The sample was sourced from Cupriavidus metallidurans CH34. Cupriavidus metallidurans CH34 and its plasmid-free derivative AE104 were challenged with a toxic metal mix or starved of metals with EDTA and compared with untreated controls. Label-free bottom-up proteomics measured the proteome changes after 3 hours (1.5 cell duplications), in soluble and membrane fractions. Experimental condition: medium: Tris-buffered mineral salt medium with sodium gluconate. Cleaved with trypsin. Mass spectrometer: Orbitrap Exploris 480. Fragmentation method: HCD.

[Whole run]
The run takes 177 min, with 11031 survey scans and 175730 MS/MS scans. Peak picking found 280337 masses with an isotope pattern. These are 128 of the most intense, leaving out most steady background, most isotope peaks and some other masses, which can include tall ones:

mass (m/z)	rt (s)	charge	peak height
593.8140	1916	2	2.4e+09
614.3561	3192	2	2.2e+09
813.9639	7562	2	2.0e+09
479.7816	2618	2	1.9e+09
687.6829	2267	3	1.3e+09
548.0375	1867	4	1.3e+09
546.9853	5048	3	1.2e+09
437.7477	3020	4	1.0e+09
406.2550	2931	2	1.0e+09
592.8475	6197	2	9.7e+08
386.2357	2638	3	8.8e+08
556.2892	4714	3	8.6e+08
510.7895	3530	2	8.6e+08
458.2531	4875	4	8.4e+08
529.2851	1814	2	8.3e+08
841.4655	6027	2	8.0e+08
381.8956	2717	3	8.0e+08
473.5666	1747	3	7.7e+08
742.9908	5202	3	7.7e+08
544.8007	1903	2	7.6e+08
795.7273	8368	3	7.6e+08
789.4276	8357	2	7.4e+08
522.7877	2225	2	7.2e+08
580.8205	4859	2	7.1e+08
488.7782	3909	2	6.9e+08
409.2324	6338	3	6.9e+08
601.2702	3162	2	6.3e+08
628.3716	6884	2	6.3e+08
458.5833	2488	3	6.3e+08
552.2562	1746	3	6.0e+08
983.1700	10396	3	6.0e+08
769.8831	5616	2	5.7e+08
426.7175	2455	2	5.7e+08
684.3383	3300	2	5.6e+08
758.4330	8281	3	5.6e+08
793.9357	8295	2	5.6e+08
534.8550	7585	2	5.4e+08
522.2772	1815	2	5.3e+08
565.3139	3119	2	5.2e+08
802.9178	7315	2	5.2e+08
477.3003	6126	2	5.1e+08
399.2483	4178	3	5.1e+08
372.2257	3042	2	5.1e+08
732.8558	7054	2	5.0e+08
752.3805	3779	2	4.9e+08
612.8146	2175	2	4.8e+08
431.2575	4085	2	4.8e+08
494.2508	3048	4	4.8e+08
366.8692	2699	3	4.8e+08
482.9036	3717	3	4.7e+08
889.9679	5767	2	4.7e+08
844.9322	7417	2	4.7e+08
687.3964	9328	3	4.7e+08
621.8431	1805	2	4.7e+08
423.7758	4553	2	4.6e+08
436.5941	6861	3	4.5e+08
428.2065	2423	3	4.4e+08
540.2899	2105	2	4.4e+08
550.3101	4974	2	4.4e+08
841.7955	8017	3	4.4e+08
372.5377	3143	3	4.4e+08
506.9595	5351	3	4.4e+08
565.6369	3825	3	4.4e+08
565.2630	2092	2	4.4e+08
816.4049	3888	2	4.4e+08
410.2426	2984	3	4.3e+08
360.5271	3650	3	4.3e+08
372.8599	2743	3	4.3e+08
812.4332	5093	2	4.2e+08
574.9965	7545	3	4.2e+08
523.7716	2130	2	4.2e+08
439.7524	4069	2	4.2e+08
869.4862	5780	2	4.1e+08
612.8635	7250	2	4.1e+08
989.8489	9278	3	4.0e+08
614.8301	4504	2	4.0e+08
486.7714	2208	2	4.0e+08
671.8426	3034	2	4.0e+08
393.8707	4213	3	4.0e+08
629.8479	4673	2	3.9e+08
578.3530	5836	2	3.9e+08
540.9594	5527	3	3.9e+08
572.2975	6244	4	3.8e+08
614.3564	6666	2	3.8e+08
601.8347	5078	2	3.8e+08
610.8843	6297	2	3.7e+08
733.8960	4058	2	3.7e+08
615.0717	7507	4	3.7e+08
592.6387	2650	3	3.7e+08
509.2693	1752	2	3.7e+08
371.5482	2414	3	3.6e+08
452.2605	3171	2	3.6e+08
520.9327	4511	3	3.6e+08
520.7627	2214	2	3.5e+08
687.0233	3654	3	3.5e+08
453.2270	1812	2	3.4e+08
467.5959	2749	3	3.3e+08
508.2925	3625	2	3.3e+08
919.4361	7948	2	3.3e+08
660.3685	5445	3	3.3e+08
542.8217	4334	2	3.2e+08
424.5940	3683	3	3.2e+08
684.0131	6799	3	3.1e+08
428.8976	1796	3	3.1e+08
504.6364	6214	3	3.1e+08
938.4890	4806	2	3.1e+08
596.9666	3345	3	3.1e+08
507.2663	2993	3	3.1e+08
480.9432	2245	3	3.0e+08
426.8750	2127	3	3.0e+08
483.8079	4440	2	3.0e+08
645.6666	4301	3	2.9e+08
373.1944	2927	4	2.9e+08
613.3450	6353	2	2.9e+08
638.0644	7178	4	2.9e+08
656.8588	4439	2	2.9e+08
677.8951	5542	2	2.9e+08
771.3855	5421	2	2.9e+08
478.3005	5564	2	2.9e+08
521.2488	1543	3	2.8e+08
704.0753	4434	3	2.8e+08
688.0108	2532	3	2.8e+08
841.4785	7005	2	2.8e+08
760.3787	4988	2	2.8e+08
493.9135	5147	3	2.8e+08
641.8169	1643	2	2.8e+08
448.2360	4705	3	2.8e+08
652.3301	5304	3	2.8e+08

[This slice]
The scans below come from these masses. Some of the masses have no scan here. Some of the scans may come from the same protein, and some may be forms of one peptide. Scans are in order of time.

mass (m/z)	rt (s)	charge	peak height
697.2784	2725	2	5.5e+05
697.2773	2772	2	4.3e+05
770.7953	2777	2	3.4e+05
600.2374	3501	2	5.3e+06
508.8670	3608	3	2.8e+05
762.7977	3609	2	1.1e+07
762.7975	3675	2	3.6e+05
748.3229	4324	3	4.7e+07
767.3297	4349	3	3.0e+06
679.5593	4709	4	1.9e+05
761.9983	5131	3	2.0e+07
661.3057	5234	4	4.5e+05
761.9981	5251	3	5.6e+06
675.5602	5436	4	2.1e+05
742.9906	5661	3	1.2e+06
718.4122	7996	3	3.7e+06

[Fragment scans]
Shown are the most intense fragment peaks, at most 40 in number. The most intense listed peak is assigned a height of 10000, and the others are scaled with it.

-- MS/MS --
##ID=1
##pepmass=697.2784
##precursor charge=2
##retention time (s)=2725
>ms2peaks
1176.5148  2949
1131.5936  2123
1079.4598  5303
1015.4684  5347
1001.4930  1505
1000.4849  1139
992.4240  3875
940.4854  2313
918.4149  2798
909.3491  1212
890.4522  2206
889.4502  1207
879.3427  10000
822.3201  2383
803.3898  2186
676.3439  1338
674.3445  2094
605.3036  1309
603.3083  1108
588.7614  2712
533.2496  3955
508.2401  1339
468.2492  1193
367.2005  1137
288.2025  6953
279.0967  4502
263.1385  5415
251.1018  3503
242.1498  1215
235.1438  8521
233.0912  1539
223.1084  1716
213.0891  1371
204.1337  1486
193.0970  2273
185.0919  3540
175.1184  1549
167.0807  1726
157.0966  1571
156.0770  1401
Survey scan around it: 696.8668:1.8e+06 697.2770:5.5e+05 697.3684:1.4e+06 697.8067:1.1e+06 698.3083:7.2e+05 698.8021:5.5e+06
Interpreted peaks: 251.1018 is b2, 822.3201 is y8, 223.1084 is a2, 233.0912 is b2-H2O, 156.0770 is y1, 909.3491 is y9
Best hit: YSYASSGTC[Carbamidomethyl]GFGH, probability 0.80
Protein: Extra-cytoplasmic Solute Receptor protein (bug, Q1LR19), if the peptide is right

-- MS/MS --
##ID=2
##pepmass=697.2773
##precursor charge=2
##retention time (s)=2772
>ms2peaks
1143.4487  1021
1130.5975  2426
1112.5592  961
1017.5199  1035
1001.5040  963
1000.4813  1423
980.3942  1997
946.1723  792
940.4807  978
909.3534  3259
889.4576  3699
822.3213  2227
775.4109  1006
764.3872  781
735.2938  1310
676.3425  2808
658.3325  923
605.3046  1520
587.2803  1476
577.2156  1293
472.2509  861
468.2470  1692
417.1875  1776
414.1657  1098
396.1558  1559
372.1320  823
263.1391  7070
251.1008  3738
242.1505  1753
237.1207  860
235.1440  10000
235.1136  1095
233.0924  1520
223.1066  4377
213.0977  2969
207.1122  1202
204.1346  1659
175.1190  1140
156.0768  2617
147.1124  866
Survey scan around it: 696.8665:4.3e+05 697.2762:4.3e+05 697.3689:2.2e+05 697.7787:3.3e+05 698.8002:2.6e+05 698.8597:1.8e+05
Interpreted peaks: 223.1066 is a2, 251.1008 is b2, 909.3534 is y9, 213.0977 is y2, 156.0768 is y1, 822.3213 is y8, 980.3942 is y10, 417.1875 is y4, 396.1558 is b3-H2O, 233.0924 is b2-H2O, 735.2938 is y7, 577.2156 is y5, 414.1657 is b3, 1143.4487 is y11
Best hit: YSYASSGTC[Carbamidomethyl]GFGH, probability 0.99
Protein: Extra-cytoplasmic Solute Receptor protein (bug, Q1LR19)

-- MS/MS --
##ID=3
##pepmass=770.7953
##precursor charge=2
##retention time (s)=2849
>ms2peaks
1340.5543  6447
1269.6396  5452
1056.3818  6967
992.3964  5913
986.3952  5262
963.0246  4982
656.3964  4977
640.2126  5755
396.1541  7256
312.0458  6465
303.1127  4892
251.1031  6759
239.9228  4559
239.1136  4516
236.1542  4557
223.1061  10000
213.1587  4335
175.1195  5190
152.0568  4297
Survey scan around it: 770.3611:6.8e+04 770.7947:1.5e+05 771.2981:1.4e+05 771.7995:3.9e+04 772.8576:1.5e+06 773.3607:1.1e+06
Interpreted peaks: 223.1061 is a2, 396.1541 is b3-H2O, 1056.3818 is y10, 251.1031 is b2, 303.1127 is y2, 239.1136 is y2-CH4SO
Best hit: YSYASSGTC[Carbamidomethyl]GFGHM[Oxidation], probability 0.40 or YSYASSGTC[Carbamidomethyl]GFGH[Oxidation]M, probability 0.20
The site of the modification is ambiguous.
Protein: Extra-cytoplasmic Solute Receptor protein (bug, Q1LR19), if the peptide is right

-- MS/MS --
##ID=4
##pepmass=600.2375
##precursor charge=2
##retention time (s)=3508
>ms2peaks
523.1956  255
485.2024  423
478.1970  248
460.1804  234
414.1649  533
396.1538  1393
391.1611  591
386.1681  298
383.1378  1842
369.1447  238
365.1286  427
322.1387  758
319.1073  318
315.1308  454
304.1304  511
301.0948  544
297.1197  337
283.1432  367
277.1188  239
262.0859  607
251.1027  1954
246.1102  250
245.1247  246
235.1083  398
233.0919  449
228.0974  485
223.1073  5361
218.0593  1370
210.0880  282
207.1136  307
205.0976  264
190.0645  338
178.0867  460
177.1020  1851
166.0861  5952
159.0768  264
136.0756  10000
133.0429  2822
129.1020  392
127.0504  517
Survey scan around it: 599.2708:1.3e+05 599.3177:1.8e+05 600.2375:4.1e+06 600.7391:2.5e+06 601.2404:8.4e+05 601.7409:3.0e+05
Compared with scan 2, this peptide measures about 194.08 Da lighter. The peaks in common include that scan's b2 and b3. Moved by the same mass: scan 2's y4 to 223.1073 (y2 here), y5 to 383.1378 (y3 here).
Interpreted peaks: 136.0756 is Y immonium, 166.0861 is y1, 223.1073 is y2, 133.0429 is C(cam) immonium, 251.1027 is b2, 383.1378 is y3, 396.1538 is b3-H2O, 218.0593 is internal C[Carbamidomethyl]G, 322.1387 is internal SYA, 262.0859 is internal TC[Carbamidomethyl], 301.0948 is internal GTC[Carbamidomethyl]-H2O, 414.1649 is b3, 304.1304 is internal SYA-H2O, 228.0974 is internal ASS-H2O, 233.0919 is b2-H2O, 365.1286 is y3-H2O, 485.2024 is b4, 235.1083 is internal YA, 190.0645 is internal C[Carbamidomethyl]G-CO, 319.1073 is internal GTC[Carbamidomethyl], 207.1136 is internal YA-CO, 386.1681 is a3, 159.0768 is internal AS, 205.0976 is y2-H2O, 523.1956 is y5-H2O, 246.1102 is internal ASS
Best hit: YSYASSGTC[Carbamidomethyl]GF, probability 0.99
Protein: Extra-cytoplasmic Solute Receptor protein (bug, Q1LR19)

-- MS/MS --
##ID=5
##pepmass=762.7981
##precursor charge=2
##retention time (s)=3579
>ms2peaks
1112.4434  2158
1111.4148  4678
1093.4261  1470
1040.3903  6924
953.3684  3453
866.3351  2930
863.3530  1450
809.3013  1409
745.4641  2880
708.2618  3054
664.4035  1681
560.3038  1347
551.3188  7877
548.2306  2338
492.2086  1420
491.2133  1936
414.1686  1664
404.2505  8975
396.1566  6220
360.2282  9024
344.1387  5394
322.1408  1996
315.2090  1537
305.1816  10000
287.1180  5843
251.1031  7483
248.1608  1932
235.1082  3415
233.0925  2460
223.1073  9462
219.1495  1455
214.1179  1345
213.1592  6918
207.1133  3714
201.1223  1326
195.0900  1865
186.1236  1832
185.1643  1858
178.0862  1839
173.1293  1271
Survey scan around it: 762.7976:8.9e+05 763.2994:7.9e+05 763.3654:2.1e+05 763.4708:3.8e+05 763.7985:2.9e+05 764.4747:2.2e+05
Against scan 2, this peptide measures about 131.04 Da heavier. Recurring here: scan 2's b2 and b3. Moved by the same mass: scan 2's y1 to 287.1180 (y2 here), y2 to 344.1387 (y3 here), y4 to 548.2306 (y5 here), y5 to 708.2618 (y6 here), y7 to 866.3351 (y8 here).
Interpreted peaks: 223.1073 is a2, 251.1031 is b2, 1040.3903 is y10, 396.1566 is b3-H2O, 287.1180 is y2, 344.1387 is y3, 1111.4148 is y11, 207.1133 is internal YA-CO, 953.3684 is y9, 235.1082 is internal YA, 708.2618 is y6, 866.3351 is y8, 233.0925 is b2-H2O, 548.2306 is y5, 322.1408 is internal SYA, 491.2133 is y4, 195.0900 is internal GH, 414.1686 is b3, 1093.4261 is y11-H2O, 809.3013 is y7
Best hit: YSYASSGTC[Carbamidomethyl]GFGHM, probability 0.99
Protein: Extra-cytoplasmic Solute Receptor protein (bug, Q1LR19)

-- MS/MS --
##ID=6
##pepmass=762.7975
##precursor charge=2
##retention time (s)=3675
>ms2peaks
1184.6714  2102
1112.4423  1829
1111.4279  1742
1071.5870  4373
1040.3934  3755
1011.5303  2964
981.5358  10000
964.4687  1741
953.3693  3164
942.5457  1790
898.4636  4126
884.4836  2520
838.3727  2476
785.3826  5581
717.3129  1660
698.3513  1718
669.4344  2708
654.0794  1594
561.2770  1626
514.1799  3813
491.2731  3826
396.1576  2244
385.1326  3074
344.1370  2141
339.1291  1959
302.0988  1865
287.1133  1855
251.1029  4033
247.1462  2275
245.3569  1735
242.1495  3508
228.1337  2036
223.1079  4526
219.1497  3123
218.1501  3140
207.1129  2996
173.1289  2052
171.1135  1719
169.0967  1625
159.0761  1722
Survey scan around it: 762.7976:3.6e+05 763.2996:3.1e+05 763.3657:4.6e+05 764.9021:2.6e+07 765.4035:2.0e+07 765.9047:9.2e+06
The same precursor as scan 5, but 2 min later. The peaks in common include scan 5's b2, y2, y3, y9, y10 and y11.
Interpreted peaks: 223.1079 is a2, 251.1029 is b2, 1040.3934 is y10, 953.3693 is y9, 396.1576 is b3-H2O, 344.1370 is y3, 287.1133 is y2, 1111.4279 is y11
Best hit: YSYASSGTC[Carbamidomethyl]GFGHM, probability 0.90
Protein: Extra-cytoplasmic Solute Receptor protein (bug, Q1LR19)

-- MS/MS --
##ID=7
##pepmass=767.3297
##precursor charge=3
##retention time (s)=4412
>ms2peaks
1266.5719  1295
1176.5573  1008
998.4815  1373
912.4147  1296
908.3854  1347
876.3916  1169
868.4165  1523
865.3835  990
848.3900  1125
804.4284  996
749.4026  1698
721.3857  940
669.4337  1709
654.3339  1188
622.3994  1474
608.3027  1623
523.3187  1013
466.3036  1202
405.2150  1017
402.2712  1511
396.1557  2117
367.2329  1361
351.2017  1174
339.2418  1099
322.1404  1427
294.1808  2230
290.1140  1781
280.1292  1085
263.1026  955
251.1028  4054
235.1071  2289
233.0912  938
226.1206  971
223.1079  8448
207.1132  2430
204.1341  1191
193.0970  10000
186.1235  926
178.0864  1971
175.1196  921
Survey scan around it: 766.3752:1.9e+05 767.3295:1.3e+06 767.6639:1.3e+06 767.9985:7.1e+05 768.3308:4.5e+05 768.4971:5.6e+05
Interpreted peaks: 223.1079 is a2, 251.1028 is b2, 294.1808 is y2, 396.1557 is b3-H2O, 608.3027 is y5, 868.4165 is y7, 322.1404 is internal SYA, 908.3854 is y16²⁺, 1266.5719 is y10, 876.3916 is y16-CH4SO²⁺, 405.2150 is y3-NH3, 721.3857 is y6, 233.0912 is b2-H2O
Best hit: YSYASSGTC[Carbamidomethyl]GFGH[Carbamidomethyl]M[Oxidation]LGEQFK, probability 0.30
Protein: Extra-cytoplasmic Solute Receptor protein (bug, Q1LR19), if the peptide is right

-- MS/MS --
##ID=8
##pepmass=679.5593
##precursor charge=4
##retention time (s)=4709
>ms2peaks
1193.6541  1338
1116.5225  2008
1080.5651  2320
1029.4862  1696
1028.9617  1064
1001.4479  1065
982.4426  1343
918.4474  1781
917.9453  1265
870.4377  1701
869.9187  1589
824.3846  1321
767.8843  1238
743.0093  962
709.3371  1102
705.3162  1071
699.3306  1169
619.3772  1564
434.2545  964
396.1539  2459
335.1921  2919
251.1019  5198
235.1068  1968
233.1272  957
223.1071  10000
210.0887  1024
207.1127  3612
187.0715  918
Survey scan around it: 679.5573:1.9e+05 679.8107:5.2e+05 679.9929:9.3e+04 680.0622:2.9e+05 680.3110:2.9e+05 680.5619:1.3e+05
Interpreted peaks: 223.1071 is a2, 251.1019 is b2, 207.1127 is internal YA-CO, 335.1921 is y3, 396.1539 is b3-H2O, 1080.5651 is y9, 235.1068 is internal YA, 869.9187 is y15²⁺, 619.3772 is y5, 1193.6541 is y10, 767.8843 is y13²⁺, 434.2545 is y4, 187.0715 is internal GE
Best hit: YSYASSGTC[Carbamidomethyl]GFGHM[Oxidation]LGEQFK[Carbamidomethyl]VSTK, probability 0.35
Protein: Extra-cytoplasmic Solute Receptor protein (bug, Q1LR19), if the peptide is right

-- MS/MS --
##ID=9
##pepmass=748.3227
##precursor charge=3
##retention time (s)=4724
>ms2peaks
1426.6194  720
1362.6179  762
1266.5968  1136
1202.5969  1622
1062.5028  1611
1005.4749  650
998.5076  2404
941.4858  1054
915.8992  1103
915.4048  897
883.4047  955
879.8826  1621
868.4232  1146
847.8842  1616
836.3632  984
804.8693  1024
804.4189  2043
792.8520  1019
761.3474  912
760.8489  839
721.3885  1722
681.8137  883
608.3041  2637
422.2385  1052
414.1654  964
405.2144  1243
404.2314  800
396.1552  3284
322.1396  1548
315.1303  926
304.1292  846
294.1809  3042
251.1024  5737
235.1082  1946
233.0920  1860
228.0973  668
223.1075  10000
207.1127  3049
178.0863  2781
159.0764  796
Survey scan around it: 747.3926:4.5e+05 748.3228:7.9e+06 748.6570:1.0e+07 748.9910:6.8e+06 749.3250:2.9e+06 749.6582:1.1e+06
Compared with scan 5, the neutral mass is about 718.36 Da heavier. Shared peaks include that scan's b2 and b3. Moved by the same mass: scan 5's y2 to 1005.4749 (y8 here), y3 to 1062.5028 (y9 here), y5 to 1266.5968 (y11 here), y6 to 1426.6194 (y12 here).
Interpreted peaks: 223.1075 is a2, 251.1024 is b2, 396.1552 is b3-H2O, 207.1127 is internal YA-CO, 294.1809 is y2, 608.3041 is y5, 998.5076 is y9-CH4SO, 804.4189 is y7-CH4SO, 235.1082 is internal YA, 233.0920 is b2-H2O, 721.3885 is y6, 1202.5969 is y11-CH4SO, 879.8826 is y16²⁺, 847.8842 is y16-CH4SO²⁺, 1062.5028 is y9, 322.1396 is internal SYA, 405.2144 is y3-NH3, 868.4232 is y7, 1266.5968 is y11, 915.8992 is y17²⁺ M+1, 941.4858 is y8-CH4SO, 422.2385 is y3, 792.8520 is y14²⁺, 836.3632 is y15²⁺, 414.1654 is b3, 883.4047 is y17-CH4SO²⁺, 315.1303 is internal GEQ, 761.3474 is y14-CH4SO²⁺ M+1, 915.4048 is y17²⁺, 304.1292 is internal SYA-H2O, 760.8489 is y14-CH4SO²⁺, 404.2314 is y3-H2O, 159.0764 is internal AS, 1362.6179 is y12-CH4SO, 1426.6194 is y12, 1005.4749 is y8
Best hit: YSYASSGTC[Carbamidomethyl]GFGHM[Oxidation]LGEQFK, probability 0.99
Protein: Extra-cytoplasmic Solute Receptor protein (bug, Q1LR19)

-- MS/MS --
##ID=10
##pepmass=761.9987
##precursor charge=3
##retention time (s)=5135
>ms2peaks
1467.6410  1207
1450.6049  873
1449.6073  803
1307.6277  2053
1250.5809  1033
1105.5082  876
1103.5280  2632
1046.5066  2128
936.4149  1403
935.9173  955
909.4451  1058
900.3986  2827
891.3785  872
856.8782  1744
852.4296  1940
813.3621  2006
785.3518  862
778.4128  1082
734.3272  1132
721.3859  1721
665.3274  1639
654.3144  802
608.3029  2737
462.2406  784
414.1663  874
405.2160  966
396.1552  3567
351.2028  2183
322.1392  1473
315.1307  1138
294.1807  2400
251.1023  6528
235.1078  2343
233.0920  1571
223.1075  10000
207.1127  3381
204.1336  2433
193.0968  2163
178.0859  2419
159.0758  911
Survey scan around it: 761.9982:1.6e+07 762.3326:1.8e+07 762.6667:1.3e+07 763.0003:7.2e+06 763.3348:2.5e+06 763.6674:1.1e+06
Against scan 9, the neutral mass is about 41.03 Da heavier. Shared peaks include that scan's b2 and b3. Shifted by that mass: scan 9's y7 to 909.4451, y8 to 1046.5066, y9 to 1103.5280, y11 to 1307.6277, y12 to 1467.6410.
Interpreted peaks: 223.1075 is a2, 251.1023 is b2, 396.1552 is b3-H2O, 207.1127 is internal YA-CO, 900.3986 is y16²⁺, 608.3029 is y4, 1103.5280 is y9, 204.1336 is y1, 235.1078 is internal YA, 351.2028 is y2, 1046.5066 is y8, 1307.6277 is y11, 813.3621 is y14²⁺, 856.8782 is y15²⁺, 665.3274 is y5, 233.0920 is b2-H2O, 322.1392 is internal SYA, 936.4149 is y17²⁺ M+1, 1467.6410 is y12, 315.1307 is internal GEQ, 734.3272 is y12²⁺, 778.4128 is y6, 909.4451 is y7, 1250.5809 is y10, 935.9173 is y17²⁺, 159.0758 is internal AS, 414.1663 is b3, 1450.6049 is y12-NH3, 891.3785 is y16-H2O²⁺, 654.3144 is y11²⁺, 462.2406 is y3-NH3
Best hit: YSYASSGTC[Carbamidomethyl]GFGHMLGEQFK[Carbamidomethyl], probability 0.60 or YSYASSGTC[Carbamidomethyl]GFGH[Carbamidomethyl]MLGEQFK, probability 0.10
The site of the modification is ambiguous.
Protein: Extra-cytoplasmic Solute Receptor protein (bug, Q1LR19), if the peptide is right

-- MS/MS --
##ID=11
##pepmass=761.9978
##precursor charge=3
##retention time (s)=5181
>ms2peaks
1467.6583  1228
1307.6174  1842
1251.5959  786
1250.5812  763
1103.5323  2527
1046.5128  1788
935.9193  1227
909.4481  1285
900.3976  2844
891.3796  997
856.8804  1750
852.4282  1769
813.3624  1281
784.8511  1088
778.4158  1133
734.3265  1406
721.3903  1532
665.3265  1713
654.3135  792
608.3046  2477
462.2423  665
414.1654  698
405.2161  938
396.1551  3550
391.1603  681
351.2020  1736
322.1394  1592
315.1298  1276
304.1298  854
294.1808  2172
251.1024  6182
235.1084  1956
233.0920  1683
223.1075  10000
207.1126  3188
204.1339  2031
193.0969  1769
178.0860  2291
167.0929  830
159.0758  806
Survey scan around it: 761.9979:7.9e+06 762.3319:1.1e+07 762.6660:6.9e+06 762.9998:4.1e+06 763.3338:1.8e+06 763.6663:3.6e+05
Compared with scan 9, this peptide measures about 41.03 Da heavier. Recurring here: that scan's b2 and b3. Moved by the same mass: scan 9's y7 to 909.4481, y8 to 1046.5128, y9 to 1103.5323, y11 to 1307.6174, y12 to 1467.6583.
Interpreted peaks: 223.1075 is a2, 251.1024 is b2, 396.1551 is b3-H2O, 207.1126 is internal YA-CO, 900.3976 is y16²⁺, 1103.5323 is y9, 608.3046 is y4, 204.1339 is y1, 235.1084 is internal YA, 1307.6174 is y11, 1046.5128 is y8, 856.8804 is y15²⁺, 351.2020 is y2, 665.3265 is y5, 233.0920 is b2-H2O, 322.1394 is internal SYA, 734.3265 is y12²⁺, 909.4481 is y7, 813.3624 is y14²⁺, 315.1298 is internal GEQ, 1467.6583 is y12, 935.9193 is y17²⁺, 778.4158 is y6, 784.8511 is y13²⁺, 891.3796 is y16-H2O²⁺, 304.1298 is internal SYA-H2O, 159.0758 is internal AS, 654.3135 is y11²⁺, 414.1654 is b3
Best hit: YSYASSGTC[Carbamidomethyl]GFGHMLGEQFK[Carbamidomethyl], probability 0.60 or YSYASSGTC[Carbamidomethyl]GFGH[Carbamidomethyl]MLGEQFK, probability 0.10
The site of the modification is ambiguous.
Protein: Extra-cytoplasmic Solute Receptor protein (bug, Q1LR19), if the peptide is right

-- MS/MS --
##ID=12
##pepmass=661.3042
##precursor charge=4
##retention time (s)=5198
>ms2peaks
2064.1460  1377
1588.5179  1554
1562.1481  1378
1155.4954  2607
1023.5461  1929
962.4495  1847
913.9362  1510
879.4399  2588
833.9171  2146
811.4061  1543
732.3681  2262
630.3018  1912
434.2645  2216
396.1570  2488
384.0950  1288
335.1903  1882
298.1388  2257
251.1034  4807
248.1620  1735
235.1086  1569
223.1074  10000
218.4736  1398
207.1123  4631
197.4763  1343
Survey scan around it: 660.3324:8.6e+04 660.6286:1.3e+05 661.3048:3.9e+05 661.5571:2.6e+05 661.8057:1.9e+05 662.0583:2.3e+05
Interpreted peaks: 223.1074 is a2, 251.1034 is b2, 207.1123 is internal YA-CO, 396.1570 is b3-H2O, 434.2645 is y4, 1023.5461 is y9, 335.1903 is y3, 248.1620 is y2, 235.1086 is internal YA
Best hit: YSYASSGTC[Carbamidomethyl]GFGHMLGEQFKVSTK, probability 0.60
Protein: Extra-cytoplasmic Solute Receptor protein (bug, Q1LR19), if the peptide is right

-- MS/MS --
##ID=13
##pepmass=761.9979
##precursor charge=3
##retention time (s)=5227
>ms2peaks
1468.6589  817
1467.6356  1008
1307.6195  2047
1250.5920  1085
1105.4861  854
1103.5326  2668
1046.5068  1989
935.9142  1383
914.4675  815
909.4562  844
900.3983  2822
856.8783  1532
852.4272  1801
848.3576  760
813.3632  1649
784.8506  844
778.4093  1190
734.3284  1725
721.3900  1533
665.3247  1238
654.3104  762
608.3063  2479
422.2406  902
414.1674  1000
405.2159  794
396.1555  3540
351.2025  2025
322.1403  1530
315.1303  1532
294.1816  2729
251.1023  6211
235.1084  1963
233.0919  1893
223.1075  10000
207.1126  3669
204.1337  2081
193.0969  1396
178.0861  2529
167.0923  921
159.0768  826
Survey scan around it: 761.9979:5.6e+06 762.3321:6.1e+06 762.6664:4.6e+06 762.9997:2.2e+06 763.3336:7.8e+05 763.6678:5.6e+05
Interpreted peaks: 223.1075 is a2, 251.1023 is b2, 207.1126 is internal YA-CO, 396.1555 is b3-H2O, 900.3983 is y16²⁺, 294.1816 is y2, 1103.5326 is y9, 608.3063 is y5, 1307.6195 is y11, 1046.5068 is y8, 235.1084 is internal YA, 233.0919 is b2-H2O, 852.4272 is y7, 734.3284 is y12²⁺, 813.3632 is y14²⁺, 721.3900 is y6, 315.1303 is internal GEQ, 856.8783 is y15²⁺, 322.1403 is internal SYA, 935.9142 is y17²⁺, 1250.5920 is y10, 1467.6356 is y12, 414.1674 is b3, 422.2406 is y3, 784.8506 is y13²⁺, 159.0768 is internal AS, 405.2159 is y3-NH3, 654.3104 is y11²⁺, 848.3576 is y15-NH3²⁺
Best hit: YSYASSGTC[Carbamidomethyl]GFGH[Carbamidomethyl]MLGEQFK, probability 0.45 or YSYASSGTC[Carbamidomethyl]GFGHMLGE[Carbamidomethyl]QFK, probability 0.15 or YSYASSGTC[Carbamidomethyl]GFGHMLGEQFK[Carbamidomethyl], probability 0.10
The site of the modification is ambiguous.
Protein: Extra-cytoplasmic Solute Receptor protein (bug, Q1LR19), if the peptide is right

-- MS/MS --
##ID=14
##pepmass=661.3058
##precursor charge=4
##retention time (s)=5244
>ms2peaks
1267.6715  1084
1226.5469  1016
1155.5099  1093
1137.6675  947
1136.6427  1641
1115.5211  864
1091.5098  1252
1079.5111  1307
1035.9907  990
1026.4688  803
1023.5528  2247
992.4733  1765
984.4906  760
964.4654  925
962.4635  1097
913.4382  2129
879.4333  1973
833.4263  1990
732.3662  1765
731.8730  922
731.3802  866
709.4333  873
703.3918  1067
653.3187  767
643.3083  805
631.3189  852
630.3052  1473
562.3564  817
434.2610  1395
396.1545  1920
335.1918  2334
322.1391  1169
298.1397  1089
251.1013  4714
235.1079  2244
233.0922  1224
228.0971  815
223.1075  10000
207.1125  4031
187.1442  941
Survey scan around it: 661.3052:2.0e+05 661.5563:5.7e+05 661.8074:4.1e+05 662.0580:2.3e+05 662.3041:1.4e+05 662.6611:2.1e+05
Against scan 9, this peptide measures about 399.25 Da heavier. Recurring here: scan 9's b2. Moved by the same mass, divided by the ion's charge: scan 9's y7 to 1267.6715 (y11 here), y14²⁺ to 992.4733 (y18²⁺ here), y15²⁺ to 1035.9907 (y19²⁺ here), y16²⁺ to 1079.5111 (y20²⁺ here).
Interpreted peaks: 223.1075 is a2, 251.1013 is b2, 207.1125 is internal YA-CO, 335.1918 is y3, 1023.5528 is y9, 235.1079 is internal YA, 913.4382 is y16²⁺, 833.4263 is y15²⁺, 396.1545 is b3-H2O, 992.4733 is y18²⁺, 1136.6427 is y10, 434.2610 is y4, 1079.5111 is y20²⁺, 233.0922 is b2-H2O, 322.1391 is internal SYA, 1267.6715 is y11, 1035.9907 is y19²⁺, 709.4333 is y6, 731.3802 is y13²⁺, 562.3564 is y5
Best hit: YSYASSGTC[Carbamidomethyl]GFGHMLGEQFKVSTK, probability 0.99
Protein: Extra-cytoplasmic Solute Receptor protein (bug, Q1LR19)

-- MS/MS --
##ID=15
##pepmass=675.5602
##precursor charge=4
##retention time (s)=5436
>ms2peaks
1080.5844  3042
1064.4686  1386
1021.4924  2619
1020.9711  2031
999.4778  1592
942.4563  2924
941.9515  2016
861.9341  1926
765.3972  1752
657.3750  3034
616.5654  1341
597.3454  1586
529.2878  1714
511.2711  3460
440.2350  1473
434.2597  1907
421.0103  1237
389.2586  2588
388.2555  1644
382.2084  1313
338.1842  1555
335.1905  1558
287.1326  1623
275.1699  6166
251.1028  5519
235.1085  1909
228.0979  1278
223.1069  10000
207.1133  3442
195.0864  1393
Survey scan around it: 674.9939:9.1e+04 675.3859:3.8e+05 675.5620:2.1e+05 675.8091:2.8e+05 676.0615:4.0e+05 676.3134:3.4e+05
Interpreted peaks: 223.1069 is a2, 251.1028 is b2, 942.4563 is y16²⁺ M+1, 1020.9711 is y18²⁺, 941.9515 is y16²⁺, 861.9341 is y15²⁺, 434.2597 is y4, 335.1905 is y3
Best hit: YSYASSGTC[Carbamidomethyl]GFGHMLGEQFK[Carbamidomethyl]VSTK, probability 0.35
Protein: Extra-cytoplasmic Solute Receptor protein (bug, Q1LR19), if the peptide is right

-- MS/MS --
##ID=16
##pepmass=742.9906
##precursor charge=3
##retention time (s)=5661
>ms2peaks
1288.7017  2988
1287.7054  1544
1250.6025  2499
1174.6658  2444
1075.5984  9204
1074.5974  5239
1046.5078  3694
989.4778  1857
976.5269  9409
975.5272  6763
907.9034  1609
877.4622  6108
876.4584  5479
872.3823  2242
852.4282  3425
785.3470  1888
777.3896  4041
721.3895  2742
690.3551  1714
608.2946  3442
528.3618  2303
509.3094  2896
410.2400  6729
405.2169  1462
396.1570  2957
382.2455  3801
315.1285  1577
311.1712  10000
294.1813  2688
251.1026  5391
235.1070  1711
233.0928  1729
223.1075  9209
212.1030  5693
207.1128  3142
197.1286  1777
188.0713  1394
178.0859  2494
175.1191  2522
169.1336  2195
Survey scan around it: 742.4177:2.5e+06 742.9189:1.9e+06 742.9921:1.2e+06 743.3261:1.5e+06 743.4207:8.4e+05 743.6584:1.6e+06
Against scan 9, this peptide measures about 16.00 Da lighter. The peaks in common include that scan's b2, y2 and y6. Shifted by that mass: scan 9's y7 to 852.4282, y8 to 989.4778, y9 to 1046.5078, y11 to 1250.6025.
Interpreted peaks: 223.1075 is a2, 251.1026 is b2, 1046.5078 is y9, 852.4282 is y7, 396.1570 is b3-H2O, 721.3895 is y6, 294.1813 is y2, 1250.6025 is y11, 989.4778 is y8, 233.0928 is b2-H2O, 315.1285 is internal GEQ, 405.2169 is y3-NH3
Best hit: YSYASSGTC[Carbamidomethyl]GFGHMLGEQFK, probability 0.90
Protein: Extra-cytoplasmic Solute Receptor protein (bug, Q1LR19)

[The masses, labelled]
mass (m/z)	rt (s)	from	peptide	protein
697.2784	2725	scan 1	YSYASSGTC[Carbamidomethyl]GFGH (uncertain)	bug, if the peptide is right
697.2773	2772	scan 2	YSYASSGTC[Carbamidomethyl]GFGH	bug
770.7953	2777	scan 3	YSYASSGTC[Carbamidomethyl]GFGHM[Oxidation] (only a guess)	bug, if the peptide is right
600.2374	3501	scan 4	YSYASSGTC[Carbamidomethyl]GF	bug
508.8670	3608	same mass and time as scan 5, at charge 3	YSYASSGTC[Carbamidomethyl]GFGHM	bug
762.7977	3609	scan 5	YSYASSGTC[Carbamidomethyl]GFGHM	bug
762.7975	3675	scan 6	YSYASSGTC[Carbamidomethyl]GFGHM	bug
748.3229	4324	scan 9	YSYASSGTC[Carbamidomethyl]GFGHM[Oxidation]LGEQFK	bug
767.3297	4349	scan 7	YSYASSGTC[Carbamidomethyl]GFGH[Carbamidomethyl]M[Oxidation]LGEQFK (only a guess)	bug, if the peptide is right
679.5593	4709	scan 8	YSYASSGTC[Carbamidomethyl]GFGHM[Oxidation]LGEQFK[Carbamidomethyl]VSTK (only a guess)	bug, if the peptide is right
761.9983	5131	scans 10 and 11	YSYASSGTC[Carbamidomethyl]GFGHMLGEQFK[Carbamidomethyl] (uncertain)	bug, if the peptide is right
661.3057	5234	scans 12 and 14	YSYASSGTC[Carbamidomethyl]GFGHMLGEQFKVSTK	bug
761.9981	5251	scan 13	YSYASSGTC[Carbamidomethyl]GFGH[Carbamidomethyl]MLGEQFK (only a guess)	bug, if the peptide is right
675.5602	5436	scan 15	YSYASSGTC[Carbamidomethyl]GFGHMLGEQFK[Carbamidomethyl]VSTK (only a guess)	bug, if the peptide is right
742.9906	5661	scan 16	YSYASSGTC[Carbamidomethyl]GFGHMLGEQFK	bug
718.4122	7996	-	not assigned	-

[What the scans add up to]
- Scans 2, 4, 5, 6, 9, 14 and 16: 5 peptides of Extra-cytoplasmic Solute Receptor protein (bug, Q1LR19). These scans cover residues 155-178 of its 326 residues. Scans 1, 3, 7, 8, 10, 11, 12, 13 and 15 may belong here too.